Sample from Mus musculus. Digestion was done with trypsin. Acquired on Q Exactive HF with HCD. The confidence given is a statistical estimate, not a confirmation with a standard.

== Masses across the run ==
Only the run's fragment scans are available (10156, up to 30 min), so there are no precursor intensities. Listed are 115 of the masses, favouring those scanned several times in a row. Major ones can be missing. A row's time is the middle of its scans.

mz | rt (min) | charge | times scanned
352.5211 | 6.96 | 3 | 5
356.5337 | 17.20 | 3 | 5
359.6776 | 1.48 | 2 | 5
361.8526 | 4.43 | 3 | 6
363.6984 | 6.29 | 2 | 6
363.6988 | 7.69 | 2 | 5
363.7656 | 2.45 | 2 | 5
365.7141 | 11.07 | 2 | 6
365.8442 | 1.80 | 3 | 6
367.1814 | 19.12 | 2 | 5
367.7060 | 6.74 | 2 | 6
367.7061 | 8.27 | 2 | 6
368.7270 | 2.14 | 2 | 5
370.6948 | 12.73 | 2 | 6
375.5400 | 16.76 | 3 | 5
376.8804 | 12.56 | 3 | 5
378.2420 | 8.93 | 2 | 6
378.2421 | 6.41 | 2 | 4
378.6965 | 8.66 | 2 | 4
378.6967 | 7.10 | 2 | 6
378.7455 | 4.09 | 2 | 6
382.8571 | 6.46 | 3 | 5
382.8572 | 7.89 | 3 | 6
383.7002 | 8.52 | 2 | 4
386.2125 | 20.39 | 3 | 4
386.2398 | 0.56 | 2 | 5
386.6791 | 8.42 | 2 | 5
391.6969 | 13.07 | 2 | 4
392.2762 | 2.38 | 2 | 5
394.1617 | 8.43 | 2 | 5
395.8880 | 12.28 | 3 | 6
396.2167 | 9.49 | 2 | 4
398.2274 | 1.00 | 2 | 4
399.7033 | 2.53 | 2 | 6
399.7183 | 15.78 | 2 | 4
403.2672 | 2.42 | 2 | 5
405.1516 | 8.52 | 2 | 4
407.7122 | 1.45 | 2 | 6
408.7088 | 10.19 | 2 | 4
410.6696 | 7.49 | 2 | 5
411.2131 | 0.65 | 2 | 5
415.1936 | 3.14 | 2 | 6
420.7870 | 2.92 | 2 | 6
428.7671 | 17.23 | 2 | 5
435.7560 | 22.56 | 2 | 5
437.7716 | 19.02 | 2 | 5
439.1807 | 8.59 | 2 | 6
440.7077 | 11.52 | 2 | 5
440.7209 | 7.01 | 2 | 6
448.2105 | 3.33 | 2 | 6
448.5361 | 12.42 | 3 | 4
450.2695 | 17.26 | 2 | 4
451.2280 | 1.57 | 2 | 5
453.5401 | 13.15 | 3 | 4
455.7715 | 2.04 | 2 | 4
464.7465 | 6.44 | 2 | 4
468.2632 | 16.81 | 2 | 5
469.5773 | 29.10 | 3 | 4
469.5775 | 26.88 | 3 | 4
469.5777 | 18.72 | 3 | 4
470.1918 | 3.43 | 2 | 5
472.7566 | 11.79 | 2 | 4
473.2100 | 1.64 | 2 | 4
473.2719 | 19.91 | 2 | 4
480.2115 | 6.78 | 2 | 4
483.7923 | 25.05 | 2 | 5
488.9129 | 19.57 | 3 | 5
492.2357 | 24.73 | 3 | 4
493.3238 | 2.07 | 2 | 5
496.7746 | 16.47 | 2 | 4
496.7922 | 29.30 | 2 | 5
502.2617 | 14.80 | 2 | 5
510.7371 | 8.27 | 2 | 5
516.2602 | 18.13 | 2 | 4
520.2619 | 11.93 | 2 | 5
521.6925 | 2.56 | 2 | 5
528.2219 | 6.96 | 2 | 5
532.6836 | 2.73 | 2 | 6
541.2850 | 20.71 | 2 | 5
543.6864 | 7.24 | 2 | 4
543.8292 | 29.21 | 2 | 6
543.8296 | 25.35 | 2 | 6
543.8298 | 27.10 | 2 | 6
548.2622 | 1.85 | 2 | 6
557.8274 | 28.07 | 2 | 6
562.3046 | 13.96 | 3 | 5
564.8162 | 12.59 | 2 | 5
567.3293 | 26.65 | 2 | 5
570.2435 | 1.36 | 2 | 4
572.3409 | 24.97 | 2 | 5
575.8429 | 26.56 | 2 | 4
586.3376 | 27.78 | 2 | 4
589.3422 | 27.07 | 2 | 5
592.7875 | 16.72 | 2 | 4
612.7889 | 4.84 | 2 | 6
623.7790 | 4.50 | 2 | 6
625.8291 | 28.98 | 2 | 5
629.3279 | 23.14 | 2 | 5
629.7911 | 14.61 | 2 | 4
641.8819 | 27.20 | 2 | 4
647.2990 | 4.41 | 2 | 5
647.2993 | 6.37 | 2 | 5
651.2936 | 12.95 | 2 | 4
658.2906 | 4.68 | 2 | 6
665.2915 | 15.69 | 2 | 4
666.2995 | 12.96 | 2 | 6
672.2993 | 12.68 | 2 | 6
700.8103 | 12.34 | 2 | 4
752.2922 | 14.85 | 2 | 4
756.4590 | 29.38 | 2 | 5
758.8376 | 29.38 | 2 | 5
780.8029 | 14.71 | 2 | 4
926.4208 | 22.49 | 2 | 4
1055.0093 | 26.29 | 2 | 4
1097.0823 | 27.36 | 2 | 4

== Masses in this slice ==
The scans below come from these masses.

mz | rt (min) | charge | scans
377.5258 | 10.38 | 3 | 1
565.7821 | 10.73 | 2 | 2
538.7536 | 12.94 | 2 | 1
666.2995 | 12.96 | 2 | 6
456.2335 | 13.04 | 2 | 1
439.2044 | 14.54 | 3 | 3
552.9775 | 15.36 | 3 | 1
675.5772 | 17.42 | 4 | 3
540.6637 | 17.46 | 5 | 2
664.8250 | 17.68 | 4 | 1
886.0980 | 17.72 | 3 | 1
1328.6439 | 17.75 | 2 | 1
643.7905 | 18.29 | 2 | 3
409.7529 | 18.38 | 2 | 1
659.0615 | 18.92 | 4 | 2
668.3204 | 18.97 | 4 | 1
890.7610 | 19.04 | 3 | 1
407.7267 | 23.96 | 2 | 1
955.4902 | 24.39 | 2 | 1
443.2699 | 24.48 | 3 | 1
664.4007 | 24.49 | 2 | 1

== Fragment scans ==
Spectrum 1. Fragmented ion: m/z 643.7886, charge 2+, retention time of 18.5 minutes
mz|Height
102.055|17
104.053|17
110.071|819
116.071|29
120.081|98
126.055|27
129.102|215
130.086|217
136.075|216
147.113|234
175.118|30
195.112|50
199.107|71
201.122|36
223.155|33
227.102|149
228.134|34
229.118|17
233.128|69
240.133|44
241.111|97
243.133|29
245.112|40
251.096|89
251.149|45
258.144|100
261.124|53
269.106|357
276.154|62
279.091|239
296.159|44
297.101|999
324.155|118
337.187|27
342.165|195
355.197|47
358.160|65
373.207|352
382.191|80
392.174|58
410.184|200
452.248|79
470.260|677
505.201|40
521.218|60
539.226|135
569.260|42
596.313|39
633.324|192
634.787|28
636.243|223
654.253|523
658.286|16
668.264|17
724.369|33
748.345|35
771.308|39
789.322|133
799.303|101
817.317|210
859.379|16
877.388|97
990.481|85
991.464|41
Likeliest peptide: [Formyl]-MHLEDYPPEK
Chance of being right: 0.90
Annotation: 147.113 y1 +K; 276.154 y2 +E; 373.207 y3 +P; 470.260 y4 +P; 633.324 y5 +Y; 748.345 y6 +D; 877.388 y7 +E; 990.481 y8 +L; 297.101 b2 +[Formyl]-MH; 410.184 b3 +L; 539.226 b4 +E; 654.253 b5 +D; 817.317 b6 +Y; 129.102 y1-H2O; 130.086 y1-NH3; 258.144 y2-H2O; 355.197 y3-H2O; 452.248 y4-H2O; 859.379 y7-H2O; 279.091 b2-H2O; 392.174 b3-H2O; 521.218 b4-H2O; 636.243 b5-H2O; 799.303 b6-H2O; 269.106 a2; 382.191 a3; 789.322 a6; 634.787 precursor-H2O²⁺; 195.112 PP internal; 199.107 PE-CO internal; 223.155 HL-CO internal; 227.102 PE internal; 233.128 YP-CO internal; 243.133 LE internal; 251.149 HL internal; 261.124 YP internal; 324.155 PPE internal; 358.160 LED internal; 102.055 imm(E); 104.053 imm(M); 110.071 imm(H); 136.075 imm(Y)

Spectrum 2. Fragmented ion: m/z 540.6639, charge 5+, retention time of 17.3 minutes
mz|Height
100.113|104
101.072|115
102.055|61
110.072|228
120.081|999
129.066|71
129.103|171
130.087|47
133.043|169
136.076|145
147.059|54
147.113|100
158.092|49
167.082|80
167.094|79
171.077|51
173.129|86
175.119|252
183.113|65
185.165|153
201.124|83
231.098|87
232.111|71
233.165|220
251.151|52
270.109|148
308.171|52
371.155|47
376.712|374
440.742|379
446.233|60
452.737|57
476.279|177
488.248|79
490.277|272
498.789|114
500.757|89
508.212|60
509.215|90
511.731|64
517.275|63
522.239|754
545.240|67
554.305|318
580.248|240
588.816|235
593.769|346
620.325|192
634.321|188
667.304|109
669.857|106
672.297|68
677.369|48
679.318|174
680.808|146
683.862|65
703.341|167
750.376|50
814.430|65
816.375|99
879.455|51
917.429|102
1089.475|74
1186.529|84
Likeliest peptide: RGGRPLDQVQC[Carbamidomethyl]VFPD[Carbamidomethyl]THVAC[Carbamidomethyl]SSR
Chance of being right: 0.85
Annotation: 175.119 y1 +R; 509.215 y4 +C[Carbamidomethyl]SS; 580.248 y5 +A; 679.318 y6 +V; 816.375 y7 +H; 917.429 y8 +T; 1089.475 y9 +D[Carbamidomethyl]; 545.240 y9²⁺; 1186.529 y10 +P; 593.769 y10²⁺; 667.304 y11²⁺ +F; 376.712 b7²⁺; 440.742 b8²⁺ +Q; 490.277 b9²⁺ +V; 554.305 b10²⁺ +Q; 634.321 b11²⁺ +C[Carbamidomethyl]; 683.862 b12²⁺ +V; 158.092 y1-NH3; 270.109 PD[Carbamidomethyl] internal; 308.171 HVA internal; 371.155 PD[Carbamidomethyl]T internal; 101.072 imm(Q); 110.072 imm(H); 120.081 imm(F); 133.043 imm(C(cam))

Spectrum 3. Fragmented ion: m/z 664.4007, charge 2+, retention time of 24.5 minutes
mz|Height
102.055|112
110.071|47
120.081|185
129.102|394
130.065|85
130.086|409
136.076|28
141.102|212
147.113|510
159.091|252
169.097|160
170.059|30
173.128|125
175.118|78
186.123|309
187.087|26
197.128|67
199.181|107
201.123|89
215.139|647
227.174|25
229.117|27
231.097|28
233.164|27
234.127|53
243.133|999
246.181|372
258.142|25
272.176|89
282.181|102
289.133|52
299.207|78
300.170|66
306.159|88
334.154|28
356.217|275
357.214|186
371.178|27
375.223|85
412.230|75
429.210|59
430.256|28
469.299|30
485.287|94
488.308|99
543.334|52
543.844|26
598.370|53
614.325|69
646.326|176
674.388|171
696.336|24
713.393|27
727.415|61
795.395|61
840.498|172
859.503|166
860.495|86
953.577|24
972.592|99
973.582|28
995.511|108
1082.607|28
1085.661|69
Likeliest peptide: LELLK[Carbamidomethyl]WIEVK
Chance of being right: 0.75
Annotation: 147.113 y1 +K; 246.181 y2 +V; 375.223 y3 +E; 488.308 y4 +I; 674.388 y5 +W; 859.503 y6 +K[Carbamidomethyl]; 430.256 y6²⁺; 972.592 y7 +L; 1085.661 y8 +L; 543.334 y8²⁺; 243.133 b2 +LE; 356.217 b3 +L; 469.299 b4 +L; 840.498 b6 +K[Carbamidomethyl]W; 953.577 b7 +I; 1082.607 b8 +E; 129.102 y1-H2O; 130.086 y1-NH3; 357.214 y3-H2O; 215.139 a2; 199.181 LL-CO internal; 201.123 EV-CO internal; 227.174 LL internal; 229.117 EV internal; 272.176 WI-CO internal; 299.207 LK[Carbamidomethyl] internal; 300.170 WI internal; 429.210 WIE internal; 485.287 LK[Carbamidomethyl]W internal; 598.370 LLK[Carbamidomethyl]W internal; 614.325 K[Carbamidomethyl]WIE internal; 102.055 imm(E); 159.091 imm(W)

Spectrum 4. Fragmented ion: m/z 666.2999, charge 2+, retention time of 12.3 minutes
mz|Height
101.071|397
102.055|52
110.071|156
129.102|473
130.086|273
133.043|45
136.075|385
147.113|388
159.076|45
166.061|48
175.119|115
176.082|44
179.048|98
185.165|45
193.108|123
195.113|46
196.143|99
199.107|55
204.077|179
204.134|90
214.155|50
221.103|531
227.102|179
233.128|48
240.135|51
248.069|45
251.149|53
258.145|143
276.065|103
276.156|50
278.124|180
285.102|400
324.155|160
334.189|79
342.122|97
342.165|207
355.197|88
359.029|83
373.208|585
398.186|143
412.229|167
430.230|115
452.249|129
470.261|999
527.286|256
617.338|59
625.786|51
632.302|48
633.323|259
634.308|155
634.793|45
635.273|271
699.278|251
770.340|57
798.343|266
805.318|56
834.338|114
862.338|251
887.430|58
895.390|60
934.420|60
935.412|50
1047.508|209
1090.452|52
Likeliest peptide: M[Oxidation]HLED[Carbamidomethyl]YPPEK
Chance of being right: 0.35
Other possibilities: M[Oxidation]HLE[Carbamidomethyl]DYPPEK 0.35
The doubt is over which residue is modified.
Annotation, taking the likeliest candidate: 147.113 y1 +K; 276.156 y2 +E; 373.208 y3 +P; 470.261 y4 +P; 633.323 y5 +Y; 934.420 y7 +ED[Carbamidomethyl]; 1047.508 y8 +L; 285.102 b2 +M[Oxidation]H; 398.186 b3 +L; 699.278 b5 +ED[Carbamidomethyl]; 862.338 b6 +Y; 129.102 y1-H2O; 130.086 y1-NH3; 258.145 y2-H2O; 355.197 y3-H2O; 452.249 y4-H2O; 221.103 b2-CH4SO; 334.189 b3-CH4SO; 798.343 b6-CH4SO; 895.390 b7-CH4SO; 195.113 PP internal; 199.107 PE-CO internal; 227.102 PE internal; 251.149 HL internal; 324.155 PPE internal; 102.055 imm(E); 110.071 imm(H); 136.075 imm(Y)

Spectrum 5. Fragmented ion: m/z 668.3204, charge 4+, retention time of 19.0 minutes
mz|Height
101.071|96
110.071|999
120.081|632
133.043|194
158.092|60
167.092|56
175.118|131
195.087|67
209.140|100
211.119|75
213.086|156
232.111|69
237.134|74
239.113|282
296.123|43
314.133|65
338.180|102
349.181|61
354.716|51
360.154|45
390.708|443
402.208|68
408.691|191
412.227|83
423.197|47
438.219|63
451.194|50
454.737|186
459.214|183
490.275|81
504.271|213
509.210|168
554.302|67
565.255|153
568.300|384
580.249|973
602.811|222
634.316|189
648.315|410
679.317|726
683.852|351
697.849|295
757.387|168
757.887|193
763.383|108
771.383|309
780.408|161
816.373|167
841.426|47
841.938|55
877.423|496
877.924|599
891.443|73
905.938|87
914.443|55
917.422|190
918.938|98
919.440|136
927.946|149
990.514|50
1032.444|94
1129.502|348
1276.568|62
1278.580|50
Relative to scan 2, the neutral mass is about 29.03 Da lighter. Recurring here: that scan's y1, y4, y5, y6, y7 and y8.
Likeliest peptide: [Formyl]-RGGRPLDQVQC[Carbamidomethyl]VFPDTHVAC[Carbamidomethyl]SSR
Chance of being right: 0.65
Annotation: 175.118 y1 +R; 349.181 y3 +SS; 509.210 y4 +C[Carbamidomethyl]; 580.249 y5 +A; 679.317 y6 +V; 816.373 y7 +H; 408.691 y7²⁺; 917.422 y8 +T; 459.214 y8²⁺; 1032.444 y9 +D; 1129.502 y10 +P; 565.255 y10²⁺; 1276.568 y11 +F; 780.408 b7; 390.708 b7²⁺; 454.737 b8²⁺ +Q; 504.271 b9²⁺ +V; 568.300 b10²⁺ +Q; 648.315 b11²⁺ +C[Carbamidomethyl]; 697.849 b12²⁺ +V; 771.383 b13²⁺ +F; 877.423 b15²⁺ +PD; 927.946 b16²⁺ +T; 158.092 y1-NH3; 438.219 b4-NH3; 763.383 b7-NH3; 891.443 b8-NH3; 990.514 b9-NH3; 918.938 b16-H2O²⁺; 919.440 b16-NH3²⁺; 209.140 HV-CO internal; 211.119 TH-CO internal; 213.086 PD internal; 237.134 HV internal; 239.113 TH internal; 296.123 PDT-H2O internal; 314.133 PDT internal; 338.180 THV internal; 360.154 FPD internal; 451.194 PDTH internal; 101.071 imm(Q); 110.071 imm(H); 120.081 imm(F); 133.043 imm(C(cam)); 877.924 b15²⁺ isotope

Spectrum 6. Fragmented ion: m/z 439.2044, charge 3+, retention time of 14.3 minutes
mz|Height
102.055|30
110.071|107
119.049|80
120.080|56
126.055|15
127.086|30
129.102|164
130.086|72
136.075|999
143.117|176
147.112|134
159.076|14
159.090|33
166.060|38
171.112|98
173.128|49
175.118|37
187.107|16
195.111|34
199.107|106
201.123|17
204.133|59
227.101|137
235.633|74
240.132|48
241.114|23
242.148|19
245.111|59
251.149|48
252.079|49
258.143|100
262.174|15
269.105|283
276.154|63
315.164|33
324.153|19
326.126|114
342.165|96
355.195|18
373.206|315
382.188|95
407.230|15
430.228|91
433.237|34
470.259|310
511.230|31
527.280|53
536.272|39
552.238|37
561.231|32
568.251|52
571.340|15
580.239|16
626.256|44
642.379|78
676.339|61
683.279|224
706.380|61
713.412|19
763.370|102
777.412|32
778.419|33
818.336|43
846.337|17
Likeliest peptide: MHLE[Carbamidomethyl]DYPPEK
Chance of being right: 0.40
Other possibilities: MHLED[Carbamidomethyl]YPPEK 0.35
The doubt is over which residue is modified.
Annotation, taking the likeliest candidate: 147.112 y1 +K; 276.154 y2 +E; 373.206 y3 +P; 187.107 y3²⁺; 470.259 y4 +P; 235.633 y4²⁺; 269.105 b2 +MH; 382.188 b3 +L; 568.251 b4 +E[Carbamidomethyl]; 683.279 b5 +D; 846.337 b6 +Y; 129.102 y1-H2O; 130.086 y1-NH3; 258.143 y2-H2O; 355.195 y3-H2O; 195.111 PP internal; 199.107 PE-CO internal; 227.101 PE internal; 251.149 HL internal; 324.153 PPE internal; 552.238 HLE[Carbamidomethyl]D internal; 102.055 imm(E); 110.071 imm(H); 136.075 imm(Y)

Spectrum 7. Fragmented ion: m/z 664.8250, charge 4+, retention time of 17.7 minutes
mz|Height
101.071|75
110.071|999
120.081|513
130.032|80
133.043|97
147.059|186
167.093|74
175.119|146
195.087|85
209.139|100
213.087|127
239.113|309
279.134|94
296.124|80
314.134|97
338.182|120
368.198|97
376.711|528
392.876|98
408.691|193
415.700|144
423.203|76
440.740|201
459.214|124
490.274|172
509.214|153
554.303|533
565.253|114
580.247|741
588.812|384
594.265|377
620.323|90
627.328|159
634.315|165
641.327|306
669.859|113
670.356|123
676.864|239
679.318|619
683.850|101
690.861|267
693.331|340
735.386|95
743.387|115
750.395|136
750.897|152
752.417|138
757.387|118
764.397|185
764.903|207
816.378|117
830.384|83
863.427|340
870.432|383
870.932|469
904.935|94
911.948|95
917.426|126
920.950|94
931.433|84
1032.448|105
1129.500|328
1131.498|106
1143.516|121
Compared with scan 2, the neutral mass is about 43.01 Da lighter. Recurring here: scan 2's b9²⁺, b10²⁺, y1, y4, y5, y6, y7 and y8.
Likeliest peptide: RGGRPLDQVQC[Propionamide]VFPDTHVAC[Carbamidomethyl]SSR
Chance of being right: 0.90
Annotation: 175.119 y1 +R; 509.214 y4 +C[Carbamidomethyl]SS; 580.247 y5 +A; 679.318 y6 +V; 816.378 y7 +H; 408.691 y7²⁺; 917.426 y8 +T; 459.214 y8²⁺; 1032.448 y9 +D; 1129.500 y10 +P; 565.253 y10²⁺; 752.417 b7; 376.711 b7²⁺; 440.740 b8²⁺ +Q; 490.274 b9²⁺ +V; 554.303 b10²⁺ +Q; 641.327 b11²⁺ +C[Propionamide]; 690.861 b12²⁺ +V; 764.397 b13²⁺ +F; 870.432 b15²⁺ +PD; 920.950 b16²⁺ +T; 735.386 b7-NH3; 368.198 b7-NH3²⁺; 911.948 b16-H2O²⁺; 213.087 PD internal; 239.113 TH internal; 296.124 PDT-H2O internal; 314.134 PDT internal; 338.182 THV internal; 101.071 imm(Q); 110.071 imm(H); 120.081 imm(F); 133.043 imm(C(cam)); 764.903 b13²⁺ isotope; 870.932 b15²⁺ isotope

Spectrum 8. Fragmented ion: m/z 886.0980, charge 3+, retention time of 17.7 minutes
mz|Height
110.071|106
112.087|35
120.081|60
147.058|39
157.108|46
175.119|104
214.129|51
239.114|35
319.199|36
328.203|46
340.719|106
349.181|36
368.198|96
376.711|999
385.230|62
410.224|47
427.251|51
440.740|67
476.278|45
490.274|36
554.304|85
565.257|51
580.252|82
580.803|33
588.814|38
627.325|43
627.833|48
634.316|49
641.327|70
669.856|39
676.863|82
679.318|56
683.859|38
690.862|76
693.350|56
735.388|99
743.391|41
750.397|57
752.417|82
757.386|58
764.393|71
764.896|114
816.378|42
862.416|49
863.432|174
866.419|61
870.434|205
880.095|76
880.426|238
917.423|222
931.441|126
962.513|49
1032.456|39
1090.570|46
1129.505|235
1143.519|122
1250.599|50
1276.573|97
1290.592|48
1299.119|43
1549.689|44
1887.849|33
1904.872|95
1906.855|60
Same neutral mass as scan 7, in a different charge state and at about the same time. Shared peaks include scan 7's y1, y5, y6, y7, y8, y9, y10 and y10²⁺.
Likeliest peptide: RGGRPLDQVQC[Propionamide]VFPDTHVAC[Carbamidomethyl]SSR
Chance of being right: 0.90
Annotation: 175.119 y1 +R; 349.181 y3 +SS; 580.252 y5 +AC[Carbamidomethyl]; 679.318 y6 +V; 816.378 y7 +H; 917.423 y8 +T; 1032.456 y9 +D; 1129.505 y10 +P; 565.257 y10²⁺; 1276.573 y11 +F; 1549.689 y13 +C[Propionamide]V; 1904.872 y16 +QVQ; 1250.599 y22²⁺; 214.129 b2 +RG; 427.251 b4 +GR; 319.199 b6²⁺ +PL; 752.417 b7 +D; 376.711 b7²⁺; 440.740 b8²⁺ +Q; 490.274 b9²⁺ +V; 554.304 b10²⁺ +Q; 641.327 b11²⁺ +C[Propionamide]; 690.862 b12²⁺ +V; 764.393 b13²⁺ +F; 870.434 b15²⁺ +PD; 157.108 y1-H2O; 1887.849 y16-NH3; 410.224 b4-NH3; 735.388 b7-NH3; 368.198 b7-NH3²⁺; 962.513 b9-NH3; 1090.570 b10-NH3; 880.095 precursor-H2O³⁺; 880.426 precursor-NH3³⁺; 239.114 TH internal; 110.071 imm(H); 112.087 imm(R-NH3); 120.081 imm(F); 764.896 b13²⁺ isotope

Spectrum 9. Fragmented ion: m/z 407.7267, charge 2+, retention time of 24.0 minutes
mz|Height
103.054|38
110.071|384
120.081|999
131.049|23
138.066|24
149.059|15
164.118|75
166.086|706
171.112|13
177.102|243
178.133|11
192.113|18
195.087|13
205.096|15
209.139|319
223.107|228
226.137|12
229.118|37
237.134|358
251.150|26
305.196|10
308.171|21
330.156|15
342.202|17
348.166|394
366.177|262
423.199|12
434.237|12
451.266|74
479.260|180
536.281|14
Likeliest peptide: HVEILGF
Chance of being right: 0.95
Annotation: 166.086 y1 +F; 223.107 y2 +G; 237.134 b2 +HV; 366.177 b3 +E; 479.260 b4 +I; 205.096 y2-H2O; 348.166 b3-H2O; 209.139 a2; 451.266 a4; 171.112 LG internal; 229.118 VE internal; 342.202 VEI internal; 110.071 imm(H); 120.081 imm(F)

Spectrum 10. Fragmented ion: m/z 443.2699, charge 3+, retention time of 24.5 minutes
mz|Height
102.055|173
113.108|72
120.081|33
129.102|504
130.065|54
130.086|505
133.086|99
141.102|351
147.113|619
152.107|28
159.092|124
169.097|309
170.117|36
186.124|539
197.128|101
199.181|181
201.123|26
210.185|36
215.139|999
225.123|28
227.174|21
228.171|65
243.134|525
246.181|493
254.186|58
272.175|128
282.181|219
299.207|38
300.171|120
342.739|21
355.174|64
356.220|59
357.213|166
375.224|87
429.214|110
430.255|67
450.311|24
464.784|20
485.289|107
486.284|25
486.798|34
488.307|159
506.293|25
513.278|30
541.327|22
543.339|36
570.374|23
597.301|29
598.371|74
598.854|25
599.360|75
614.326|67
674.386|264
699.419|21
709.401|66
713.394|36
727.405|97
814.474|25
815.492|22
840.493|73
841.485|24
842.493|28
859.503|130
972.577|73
Likeliest peptide: LELLK[Carbamidomethyl]WIEVK
Chance of being right: 0.75
Annotation: 147.113 y1 +K; 246.181 y2 +V; 375.224 y3 +E; 488.307 y4 +I; 674.386 y5 +W; 859.503 y6 +K[Carbamidomethyl]; 430.255 y6²⁺; 486.798 y7²⁺ +L; 543.339 y8²⁺ +L; 243.134 b2 +LE; 356.220 b3 +L; 840.493 b6 +LK[Carbamidomethyl]W; 129.102 y1-H2O; 130.086 y1-NH3; 228.171 y2-H2O; 357.213 y3-H2O; 841.485 y6-H2O; 598.854 y9-H2O²⁺; 225.123 b2-H2O; 215.139 a2; 199.181 LL-CO internal; 227.174 LL internal; 272.175 WI-CO internal; 299.207 LK[Carbamidomethyl] internal; 300.171 WI internal; 429.214 WIE internal; 485.289 LK[Carbamidomethyl]W internal; 598.371 LLK[Carbamidomethyl]W internal; 614.326 K[Carbamidomethyl]WIE internal; 102.055 imm(E); 159.092 imm(W)

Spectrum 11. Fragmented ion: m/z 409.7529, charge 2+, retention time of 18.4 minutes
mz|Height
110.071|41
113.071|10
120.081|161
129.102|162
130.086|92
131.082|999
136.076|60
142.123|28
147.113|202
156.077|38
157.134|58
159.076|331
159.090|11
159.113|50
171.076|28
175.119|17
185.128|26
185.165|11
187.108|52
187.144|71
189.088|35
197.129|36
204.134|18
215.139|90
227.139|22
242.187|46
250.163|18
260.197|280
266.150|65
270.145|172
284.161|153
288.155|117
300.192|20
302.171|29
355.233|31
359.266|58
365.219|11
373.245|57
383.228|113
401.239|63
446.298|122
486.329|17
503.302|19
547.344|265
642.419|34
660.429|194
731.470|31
Likeliest peptide: SALTSVLK
Chance of being right: 0.99
Annotation: 147.113 y1 +K; 260.197 y2 +L; 359.266 y3 +V; 446.298 y4 +S; 547.344 y5 +T; 660.429 y6 +L; 731.470 y7 +A; 159.076 b2 +SA; 129.102 y1-H2O; 130.086 y1-NH3; 242.187 y2-H2O; 215.139 y4-NH3²⁺; 642.419 y6-H2O; 131.082 a2; 401.239 precursor-NH3²⁺; 157.134 AL-CO internal; 159.113 SV-CO internal; 171.076 TS-H2O internal; 185.128 AL internal; 187.108 SV internal; 189.088 TS internal; 270.145 TSV-H2O internal; 284.161 LTS-H2O internal; 288.155 TSV internal; 300.192 SVL internal; 302.171 LTS internal

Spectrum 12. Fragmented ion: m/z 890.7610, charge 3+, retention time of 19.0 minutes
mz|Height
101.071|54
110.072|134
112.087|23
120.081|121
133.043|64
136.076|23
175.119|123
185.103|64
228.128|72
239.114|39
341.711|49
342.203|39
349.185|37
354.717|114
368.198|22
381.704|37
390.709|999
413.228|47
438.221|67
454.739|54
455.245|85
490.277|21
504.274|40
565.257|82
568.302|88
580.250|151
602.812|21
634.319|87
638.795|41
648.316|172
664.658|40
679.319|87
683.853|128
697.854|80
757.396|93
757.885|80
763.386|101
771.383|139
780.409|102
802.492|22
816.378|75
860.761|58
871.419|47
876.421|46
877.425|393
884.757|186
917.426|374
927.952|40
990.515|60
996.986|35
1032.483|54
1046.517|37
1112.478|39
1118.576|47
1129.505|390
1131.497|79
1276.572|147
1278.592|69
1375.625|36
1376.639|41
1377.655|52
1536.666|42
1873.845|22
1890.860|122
Relative to scan 2, this peptide measures about 29.02 Da lighter. Recurring here: that scan's y1, y5, y6, y7 and y8.
Likeliest peptide: [Formyl]-RGGRPLDQVQC[Carbamidomethyl]VFPDTHVAC[Carbamidomethyl]SSR
Chance of being right: 0.85
Annotation: 175.119 y1 +R; 349.185 y3 +SS; 580.250 y5 +AC[Carbamidomethyl]; 679.319 y6 +V; 816.378 y7 +H; 917.426 y8 +T; 1129.505 y10 +PD; 565.257 y10²⁺; 1276.572 y11 +F; 638.795 y11²⁺; 1890.860 y16; 185.103 b1 +[Formyl]-R; 455.245 b4 +GGR; 228.128 b4²⁺; 780.409 b7 +PLD; 390.709 b7²⁺; 454.739 b8²⁺ +Q; 504.274 b9²⁺ +V; 568.302 b10²⁺ +Q; 648.316 b11²⁺ +C[Carbamidomethyl]; 697.854 b12²⁺ +V; 771.383 b13²⁺ +F; 877.425 b15²⁺ +PD; 927.952 b16²⁺ +T; 1112.478 y10-NH3; 1873.845 y16-NH3; 438.221 b4-NH3; 763.386 b7-NH3; 381.704 b7-H2O²⁺; 990.515 b9-NH3; 1118.576 b10-NH3; 1278.592 b11-NH3; 884.757 precursor-H2O³⁺; 239.114 TH internal; 101.071 imm(Q); 110.072 imm(H); 112.087 imm(R-NH3); 120.081 imm(F); 133.043 imm(C(cam))

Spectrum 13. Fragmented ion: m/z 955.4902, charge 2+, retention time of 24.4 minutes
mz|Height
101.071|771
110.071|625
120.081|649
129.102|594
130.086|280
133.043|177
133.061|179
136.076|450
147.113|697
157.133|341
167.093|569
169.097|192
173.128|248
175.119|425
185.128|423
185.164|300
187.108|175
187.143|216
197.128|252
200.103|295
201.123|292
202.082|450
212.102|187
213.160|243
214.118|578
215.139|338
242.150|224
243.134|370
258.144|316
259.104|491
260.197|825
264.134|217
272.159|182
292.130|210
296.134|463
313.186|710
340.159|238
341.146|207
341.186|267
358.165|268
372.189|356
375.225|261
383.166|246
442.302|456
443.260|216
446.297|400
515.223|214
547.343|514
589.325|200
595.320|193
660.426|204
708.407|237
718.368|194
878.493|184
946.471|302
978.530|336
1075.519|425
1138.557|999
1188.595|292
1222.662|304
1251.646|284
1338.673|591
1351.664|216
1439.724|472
Against scan 11, the neutral mass is about 1091.47 Da heavier. Recurring here: that scan's y1, y2, y4, y5 and y6.
Likeliest peptide: VNSGLTSIC[Carbamidomethyl]C[Carbamidomethyl]SALTSVLK
Chance of being right: 0.99
Annotation: 147.113 y1 +K; 260.197 y2 +L; 446.297 y4 +SV; 547.343 y5 +T; 660.426 y6 +L; 978.530 y9 +C[Carbamidomethyl]SA; 1138.557 y10 +C[Carbamidomethyl]; 1251.646 y11 +I; 1338.673 y12 +S; 1439.724 y13 +T; 214.118 b2 +VN; 129.102 y1-H2O; 130.086 y1-NH3; 340.159 b4-H2O; 341.146 b4-NH3; 258.144 SGL internal; 259.104 NSG internal; 272.159 GLT internal; 372.189 NSGL internal; 133.043 imm(C(cam))

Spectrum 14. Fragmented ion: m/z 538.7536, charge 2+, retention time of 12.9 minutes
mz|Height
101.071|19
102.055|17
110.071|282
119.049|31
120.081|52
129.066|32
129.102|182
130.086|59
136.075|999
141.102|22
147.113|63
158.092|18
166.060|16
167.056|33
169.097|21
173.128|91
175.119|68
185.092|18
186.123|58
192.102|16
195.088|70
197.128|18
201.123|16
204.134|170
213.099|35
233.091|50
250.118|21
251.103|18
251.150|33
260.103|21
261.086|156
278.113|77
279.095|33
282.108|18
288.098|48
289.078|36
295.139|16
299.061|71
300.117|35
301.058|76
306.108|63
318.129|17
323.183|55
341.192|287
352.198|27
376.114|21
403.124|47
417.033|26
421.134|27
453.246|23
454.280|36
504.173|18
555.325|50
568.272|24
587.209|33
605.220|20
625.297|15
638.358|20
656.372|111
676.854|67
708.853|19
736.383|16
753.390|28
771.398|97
Likeliest peptide: [Formyl]-NYDTTIHGK
Chance of being right: 0.80
Annotation: 147.113 y1 +K; 204.134 y2 +G; 341.192 y3 +H; 454.280 y4 +I; 555.325 y5 +T; 656.372 y6 +T; 771.398 y7 +D; 306.108 b2 +[Formyl]-NY; 421.134 b3 +D; 129.102 y1-H2O; 130.086 y1-NH3; 186.123 y2-H2O; 323.183 y3-H2O; 638.358 y6-H2O; 753.390 y7-H2O; 288.098 b2-H2O; 289.078 b2-NH3; 403.124 b3-H2O; 504.173 b4-H2O; 605.220 b5-H2O; 278.113 a2; 195.088 HG internal; 251.103 YD-CO internal; 251.150 IH internal; 279.095 YD internal; 300.117 DTT-H2O internal; 318.129 DTT internal; 352.198 TIH internal; 453.246 TTIH internal; 110.071 imm(H); 136.075 imm(Y)

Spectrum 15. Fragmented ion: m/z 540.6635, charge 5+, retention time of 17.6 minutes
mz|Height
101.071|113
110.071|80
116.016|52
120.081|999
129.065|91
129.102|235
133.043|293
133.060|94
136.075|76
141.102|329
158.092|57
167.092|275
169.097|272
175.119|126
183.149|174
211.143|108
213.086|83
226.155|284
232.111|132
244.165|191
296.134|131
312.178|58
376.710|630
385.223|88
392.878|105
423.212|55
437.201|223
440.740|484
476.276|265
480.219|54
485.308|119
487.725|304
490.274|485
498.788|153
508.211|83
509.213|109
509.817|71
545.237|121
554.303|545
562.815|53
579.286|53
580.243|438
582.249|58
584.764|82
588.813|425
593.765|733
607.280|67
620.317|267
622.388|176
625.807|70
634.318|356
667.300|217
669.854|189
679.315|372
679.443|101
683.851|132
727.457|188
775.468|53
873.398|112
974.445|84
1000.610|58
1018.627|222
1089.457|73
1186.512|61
The same precursor as scan 2 and at about the same time. A modification may sit on another residue here, which would move the fragments between the two sites. Shared peaks include scan 2's y1, y4, y5, y6, y9²⁺, y10, y10²⁺ and y11²⁺.
Likeliest peptide: RGGRPLDQVQC[Carbamidomethyl]VFPDTH[Carbamidomethyl]VAC[Carbamidomethyl]SSR
Chance of being right: 0.90
Annotation: 175.119 y1 +R; 509.213 y4 +C[Carbamidomethyl]SS; 580.243 y5 +A; 679.315 y6 +V; 873.398 y7 +H[Carbamidomethyl]; 437.201 y7²⁺; 974.445 y8 +T; 487.725 y8²⁺; 545.237 y9²⁺ +D; 1186.512 y10 +P; 593.765 y10²⁺; 667.300 y11²⁺ +F; 607.280 y15³⁺; 376.710 b7²⁺; 440.740 b8²⁺ +Q; 490.274 b9²⁺ +V; 554.303 b10²⁺ +Q; 634.318 b11²⁺ +C[Carbamidomethyl]; 423.212 b11³⁺; 683.851 b12²⁺ +V; 158.092 y1-NH3; 584.764 y10-H2O²⁺; 625.807 b11-NH3²⁺; 183.149 PL-CO internal; 211.143 PL internal; 213.086 PD internal; 296.134 TH[Carbamidomethyl] internal; 508.211 PDTH[Carbamidomethyl] internal; 101.071 imm(Q); 110.071 imm(H); 120.081 imm(F); 133.043 imm(C(cam))

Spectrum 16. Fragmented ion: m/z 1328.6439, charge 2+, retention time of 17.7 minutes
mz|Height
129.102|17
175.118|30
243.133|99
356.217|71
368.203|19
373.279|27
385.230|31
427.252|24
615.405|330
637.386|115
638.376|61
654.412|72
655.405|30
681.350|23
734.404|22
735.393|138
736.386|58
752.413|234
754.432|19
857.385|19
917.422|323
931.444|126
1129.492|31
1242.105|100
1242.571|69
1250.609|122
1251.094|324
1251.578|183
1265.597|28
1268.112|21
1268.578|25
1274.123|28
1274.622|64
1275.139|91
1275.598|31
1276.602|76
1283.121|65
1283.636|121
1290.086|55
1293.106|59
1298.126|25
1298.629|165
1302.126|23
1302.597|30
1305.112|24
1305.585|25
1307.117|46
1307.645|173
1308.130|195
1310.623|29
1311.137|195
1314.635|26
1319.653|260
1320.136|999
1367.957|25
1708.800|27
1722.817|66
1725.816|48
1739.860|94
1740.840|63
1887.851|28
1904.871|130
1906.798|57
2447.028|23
Likeliest peptide: RGGRPLDQVQC[Propionamide]VFPDTHVAC[Carbamidomethyl]SSR
Chance of being right: 0.35
Annotation: 175.118 y1 +R; 917.422 y8; 1129.492 y10 +PD; 1904.871 y16; 427.252 b4; 637.386 b6 +PL; 752.413 b7 +D; 1739.860 b15; 1887.851 y16-NH3; 734.404 b7-H2O; 735.393 b7-NH3; 1722.817 b15-NH3; 1320.136 precursor-NH3²⁺; 368.203 GGRP internal; 681.350 PLDQVQ internal

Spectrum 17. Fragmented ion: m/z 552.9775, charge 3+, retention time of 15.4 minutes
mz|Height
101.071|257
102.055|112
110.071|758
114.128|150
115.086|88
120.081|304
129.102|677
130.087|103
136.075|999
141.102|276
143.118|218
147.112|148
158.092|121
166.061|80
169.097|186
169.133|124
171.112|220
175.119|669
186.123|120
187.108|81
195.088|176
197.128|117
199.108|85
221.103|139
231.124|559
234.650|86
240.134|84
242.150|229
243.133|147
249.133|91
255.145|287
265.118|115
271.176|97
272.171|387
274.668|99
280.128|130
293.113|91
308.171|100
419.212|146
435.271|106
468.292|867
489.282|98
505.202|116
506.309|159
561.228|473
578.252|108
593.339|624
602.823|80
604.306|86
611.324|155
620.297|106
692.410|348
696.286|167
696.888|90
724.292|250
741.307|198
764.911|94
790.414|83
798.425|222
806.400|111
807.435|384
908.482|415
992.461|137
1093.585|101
Likeliest peptide: unknown

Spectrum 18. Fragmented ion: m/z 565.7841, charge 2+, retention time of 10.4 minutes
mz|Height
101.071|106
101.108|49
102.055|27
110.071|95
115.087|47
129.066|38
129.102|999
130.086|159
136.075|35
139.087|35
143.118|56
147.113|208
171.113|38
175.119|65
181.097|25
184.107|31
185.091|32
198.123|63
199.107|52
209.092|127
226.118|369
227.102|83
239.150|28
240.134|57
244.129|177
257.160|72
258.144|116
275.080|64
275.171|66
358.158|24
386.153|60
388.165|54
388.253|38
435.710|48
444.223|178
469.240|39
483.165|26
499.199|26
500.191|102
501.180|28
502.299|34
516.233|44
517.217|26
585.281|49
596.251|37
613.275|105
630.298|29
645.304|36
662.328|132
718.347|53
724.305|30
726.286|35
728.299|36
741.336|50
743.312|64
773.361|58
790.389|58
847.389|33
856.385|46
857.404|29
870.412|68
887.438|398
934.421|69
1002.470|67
Likeliest peptide: KDPQC[Carbamidomethyl]NLQK
Chance of being right: 0.99
Annotation: 147.113 y1 +K; 275.171 y2 +Q; 388.253 y3 +L; 502.299 y4 +N; 662.328 y5 +C[Carbamidomethyl]; 790.389 y6 +Q; 887.438 y7 +P; 444.223 y7²⁺; 1002.470 y8 +D; 244.129 b2 +KD; 469.240 b4 +PQ; 743.312 b6 +C[Carbamidomethyl]N; 129.102 y1-H2O; 130.086 y1-NH3; 257.160 y2-H2O; 258.144 y2-NH3; 645.304 y5-NH3; 773.361 y6-NH3; 870.412 y7-NH3; 435.710 y7-NH3²⁺; 226.118 b2-H2O; 227.102 b2-NH3; 726.286 b6-NH3; 101.108 a1; 275.080 C[Carbamidomethyl]N internal; 388.165 C[Carbamidomethyl]NL internal; 500.191 PQC[Carbamidomethyl]N internal; 613.275 PQC[Carbamidomethyl]NL internal; 741.336 PQC[Carbamidomethyl]NLQ internal; 101.071 imm(Q)

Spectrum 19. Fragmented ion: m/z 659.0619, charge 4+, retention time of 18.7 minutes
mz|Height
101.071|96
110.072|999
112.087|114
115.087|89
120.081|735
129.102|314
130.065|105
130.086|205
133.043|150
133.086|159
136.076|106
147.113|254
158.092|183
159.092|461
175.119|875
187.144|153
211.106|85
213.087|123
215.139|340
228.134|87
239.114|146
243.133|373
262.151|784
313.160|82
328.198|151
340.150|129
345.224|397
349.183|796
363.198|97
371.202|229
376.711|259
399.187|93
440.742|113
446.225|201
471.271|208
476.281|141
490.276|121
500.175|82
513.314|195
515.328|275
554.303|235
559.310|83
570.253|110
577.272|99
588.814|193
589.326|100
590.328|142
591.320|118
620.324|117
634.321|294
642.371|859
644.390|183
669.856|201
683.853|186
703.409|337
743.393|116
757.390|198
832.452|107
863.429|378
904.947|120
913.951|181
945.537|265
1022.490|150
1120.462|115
Against scan 15, this peptide measures about 66.06 Da lighter. Recurring here: scan 15's b7²⁺, b8²⁺, b9²⁺, b10²⁺, b11²⁺, b12²⁺ and y1. Moved by the same mass: that scan's y10 to 1120.462.
Likeliest peptide: RGGRPLDQVQC[Carbamidomethyl]VFPDTHVAC[Trioxidation]SSR
Chance of being right: 0.90
Annotation: 175.119 y1 +R; 262.151 y2 +S; 349.183 y3 +S; 500.175 y4 +C[Trioxidation]; 1120.462 y10; 376.711 b7²⁺; 440.742 b8²⁺ +Q; 490.276 b9²⁺ +V; 554.303 b10²⁺ +Q; 634.321 b11²⁺ +C[Carbamidomethyl]; 683.853 b12²⁺ +V; 757.390 b13²⁺ +F; 863.429 b15²⁺ +PD; 913.951 b16²⁺ +T; 158.092 y1-NH3; 904.947 b16-H2O²⁺; 213.087 PD internal; 228.134 QV internal; 239.114 TH internal; 101.071 imm(Q); 110.072 imm(H); 112.087 imm(R-NH3); 120.081 imm(F); 133.043 imm(C(cam))

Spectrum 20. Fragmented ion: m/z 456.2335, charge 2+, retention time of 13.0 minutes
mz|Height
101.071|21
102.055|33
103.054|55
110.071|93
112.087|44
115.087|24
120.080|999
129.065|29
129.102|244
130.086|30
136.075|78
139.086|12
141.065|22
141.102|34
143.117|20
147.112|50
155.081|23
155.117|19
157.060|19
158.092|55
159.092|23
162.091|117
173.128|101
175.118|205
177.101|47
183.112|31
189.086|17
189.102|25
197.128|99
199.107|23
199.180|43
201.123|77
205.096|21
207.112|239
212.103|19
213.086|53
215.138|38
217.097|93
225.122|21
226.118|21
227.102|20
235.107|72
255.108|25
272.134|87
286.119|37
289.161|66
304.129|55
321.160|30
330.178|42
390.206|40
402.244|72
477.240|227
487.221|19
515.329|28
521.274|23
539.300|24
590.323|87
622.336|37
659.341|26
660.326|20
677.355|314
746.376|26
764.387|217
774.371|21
Likeliest peptide: FSSLSTNR
Chance of being right: 0.99
Annotation: 175.118 y1 +R; 289.161 y2 +N; 390.206 y3 +T; 477.240 y4 +S; 590.323 y5 +L; 677.355 y6 +S; 764.387 y7 +S; 235.107 b2 +FS; 158.092 y1-NH3; 272.134 y2-NH3; 659.341 y6-H2O; 660.326 y6-NH3; 330.178 y6-H2O²⁺; 746.376 y7-H2O; 217.097 b2-H2O; 304.129 b3-H2O; 207.112 a2; 173.128 SL-CO internal; 183.112 SL-H2O internal; 189.086 ST internal; 201.123 SL internal; 112.087 imm(R-NH3); 120.080 imm(F)

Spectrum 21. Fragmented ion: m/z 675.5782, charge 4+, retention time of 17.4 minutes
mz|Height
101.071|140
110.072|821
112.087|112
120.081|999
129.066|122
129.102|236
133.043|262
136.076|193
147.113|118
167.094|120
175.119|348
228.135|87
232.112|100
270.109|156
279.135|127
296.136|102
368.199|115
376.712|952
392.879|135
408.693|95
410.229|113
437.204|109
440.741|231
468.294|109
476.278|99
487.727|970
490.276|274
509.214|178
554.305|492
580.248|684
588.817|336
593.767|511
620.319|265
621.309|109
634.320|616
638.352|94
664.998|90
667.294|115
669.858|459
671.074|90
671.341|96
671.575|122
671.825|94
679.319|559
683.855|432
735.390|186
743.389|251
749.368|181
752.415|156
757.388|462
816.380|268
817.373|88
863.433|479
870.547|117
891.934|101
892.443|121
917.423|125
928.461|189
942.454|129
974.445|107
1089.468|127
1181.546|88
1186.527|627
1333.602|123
Same neutral mass as scan 2, at another charge and at about the same time. Recurring here: that scan's y4, y5, y6, y7, y8, y9, y10 and y10²⁺.
Likeliest peptide: RGGRPLDQVQC[Carbamidomethyl]VFPD[Carbamidomethyl]THVAC[Carbamidomethyl]SSR
Chance of being right: 0.70
Annotation: 175.119 y1 +R; 509.214 y4 +C[Carbamidomethyl]SS; 580.248 y5 +A; 679.319 y6 +V; 816.380 y7 +H; 408.693 y7²⁺; 917.423 y8 +T; 1089.468 y9 +D[Carbamidomethyl]; 1186.527 y10 +P; 593.767 y10²⁺; 1333.602 y11 +F; 974.445 y16²⁺; 752.415 b7; 376.712 b7²⁺; 440.741 b8²⁺ +Q; 490.276 b9²⁺ +V; 554.305 b10²⁺ +Q; 634.320 b11²⁺ +C[Carbamidomethyl]; 683.855 b12²⁺ +V; 757.388 b13²⁺ +F; 891.934 b15²⁺ +PD[Carbamidomethyl]; 942.454 b16²⁺ +T; 410.229 b4-NH3; 735.390 b7-NH3; 368.199 b7-NH3²⁺; 671.074 precursor-H2O⁴⁺; 228.135 QV internal; 270.109 PD[Carbamidomethyl] internal; 101.071 imm(Q); 110.072 imm(H); 112.087 imm(R-NH3); 120.081 imm(F); 133.043 imm(C(cam)); 892.443 b15²⁺ isotope

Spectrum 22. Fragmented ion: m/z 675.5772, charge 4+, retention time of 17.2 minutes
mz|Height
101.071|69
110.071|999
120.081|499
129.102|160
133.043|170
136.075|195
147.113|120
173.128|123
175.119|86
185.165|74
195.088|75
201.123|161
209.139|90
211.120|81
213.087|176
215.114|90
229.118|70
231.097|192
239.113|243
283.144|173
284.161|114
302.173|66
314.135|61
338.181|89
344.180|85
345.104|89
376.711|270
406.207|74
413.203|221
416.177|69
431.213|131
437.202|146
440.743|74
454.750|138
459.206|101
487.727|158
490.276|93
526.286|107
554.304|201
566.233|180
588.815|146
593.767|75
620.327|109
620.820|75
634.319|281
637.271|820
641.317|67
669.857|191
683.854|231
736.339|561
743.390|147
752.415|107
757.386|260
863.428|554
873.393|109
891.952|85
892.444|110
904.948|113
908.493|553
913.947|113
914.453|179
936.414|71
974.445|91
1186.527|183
Same neutral mass and time as scan 15, whose b11²⁺, b12²⁺, y7, y7²⁺, y8, y8²⁺, y10 and y10²⁺ are here too. So it is probably the same peptide, although on its own this scan gives no match.
Likeliest peptide: unknown

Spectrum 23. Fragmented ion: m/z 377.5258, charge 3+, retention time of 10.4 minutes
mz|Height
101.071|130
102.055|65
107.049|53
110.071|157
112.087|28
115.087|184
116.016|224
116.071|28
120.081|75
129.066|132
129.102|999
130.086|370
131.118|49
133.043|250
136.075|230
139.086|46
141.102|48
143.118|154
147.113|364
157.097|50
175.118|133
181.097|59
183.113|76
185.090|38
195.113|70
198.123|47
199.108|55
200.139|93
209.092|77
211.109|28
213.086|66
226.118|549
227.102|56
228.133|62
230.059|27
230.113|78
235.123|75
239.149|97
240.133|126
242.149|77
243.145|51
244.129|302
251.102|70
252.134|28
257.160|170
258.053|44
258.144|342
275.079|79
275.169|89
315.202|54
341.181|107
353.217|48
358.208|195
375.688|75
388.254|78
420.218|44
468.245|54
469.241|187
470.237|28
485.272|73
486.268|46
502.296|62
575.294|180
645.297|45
Same neutral mass as scan 18, in a different charge state and at about the same time. The peaks in common include that scan's b2, b4, y1, y2, y3 and y4.
Likeliest peptide: KDPQC[Carbamidomethyl]NLQK
Chance of being right: 0.99
Annotation: 147.113 y1 +K; 275.169 y2 +Q; 388.254 y3 +L; 502.296 y4 +N; 244.129 b2 +KD; 341.181 b3 +P; 469.241 b4 +Q; 235.123 b4²⁺; 129.102 y1-H2O; 130.086 y1-NH3; 257.160 y2-H2O; 258.144 y2-NH3; 485.272 y4-NH3; 645.297 y5-NH3; 226.118 b2-H2O; 227.102 b2-NH3; 101.071 imm(Q); 133.043 imm(C(cam))

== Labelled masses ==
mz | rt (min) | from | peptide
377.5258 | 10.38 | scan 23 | KDPQC[Carbamidomethyl]NLQK
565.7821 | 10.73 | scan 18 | KDPQC[Carbamidomethyl]NLQK
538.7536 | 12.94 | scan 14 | [Formyl]-NYDTTIHGK (uncertain)
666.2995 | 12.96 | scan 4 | M[Oxidation]HLED[Carbamidomethyl]YPPEK (only a guess)
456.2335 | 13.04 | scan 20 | FSSLSTNR
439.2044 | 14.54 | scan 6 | MHLE[Carbamidomethyl]DYPPEK (only a guess)
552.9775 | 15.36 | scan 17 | unassigned
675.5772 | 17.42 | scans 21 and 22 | RGGRPLDQVQC[Carbamidomethyl]VFPD[Carbamidomethyl]THVAC[Carbamidomethyl]SSR (uncertain)
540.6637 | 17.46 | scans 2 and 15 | RGGRPLDQVQC[Carbamidomethyl]VFPDTH[Carbamidomethyl]VAC[Carbamidomethyl]SSR
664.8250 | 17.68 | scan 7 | RGGRPLDQVQC[Propionamide]VFPDTHVAC[Carbamidomethyl]SSR
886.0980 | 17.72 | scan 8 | RGGRPLDQVQC[Propionamide]VFPDTHVAC[Carbamidomethyl]SSR
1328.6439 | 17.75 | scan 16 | RGGRPLDQVQC[Propionamide]VFPDTHVAC[Carbamidomethyl]SSR (only a guess)
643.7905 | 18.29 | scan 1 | [Formyl]-MHLEDYPPEK
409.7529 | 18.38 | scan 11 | SALTSVLK
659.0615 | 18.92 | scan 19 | RGGRPLDQVQC[Carbamidomethyl]VFPDTHVAC[Trioxidation]SSR
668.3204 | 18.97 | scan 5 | [Formyl]-RGGRPLDQVQC[Carbamidomethyl]VFPDTHVAC[Carbamidomethyl]SSR (uncertain)
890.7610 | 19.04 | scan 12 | [Formyl]-RGGRPLDQVQC[Carbamidomethyl]VFPDTHVAC[Carbamidomethyl]SSR
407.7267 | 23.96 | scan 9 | HVEILGF
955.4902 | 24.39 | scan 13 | VNSGLTSIC[Carbamidomethyl]C[Carbamidomethyl]SALTSVLK
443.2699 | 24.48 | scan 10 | LELLK[Carbamidomethyl]WIEVK (uncertain)
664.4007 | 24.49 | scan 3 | LELLK[Carbamidomethyl]WIEVK (uncertain)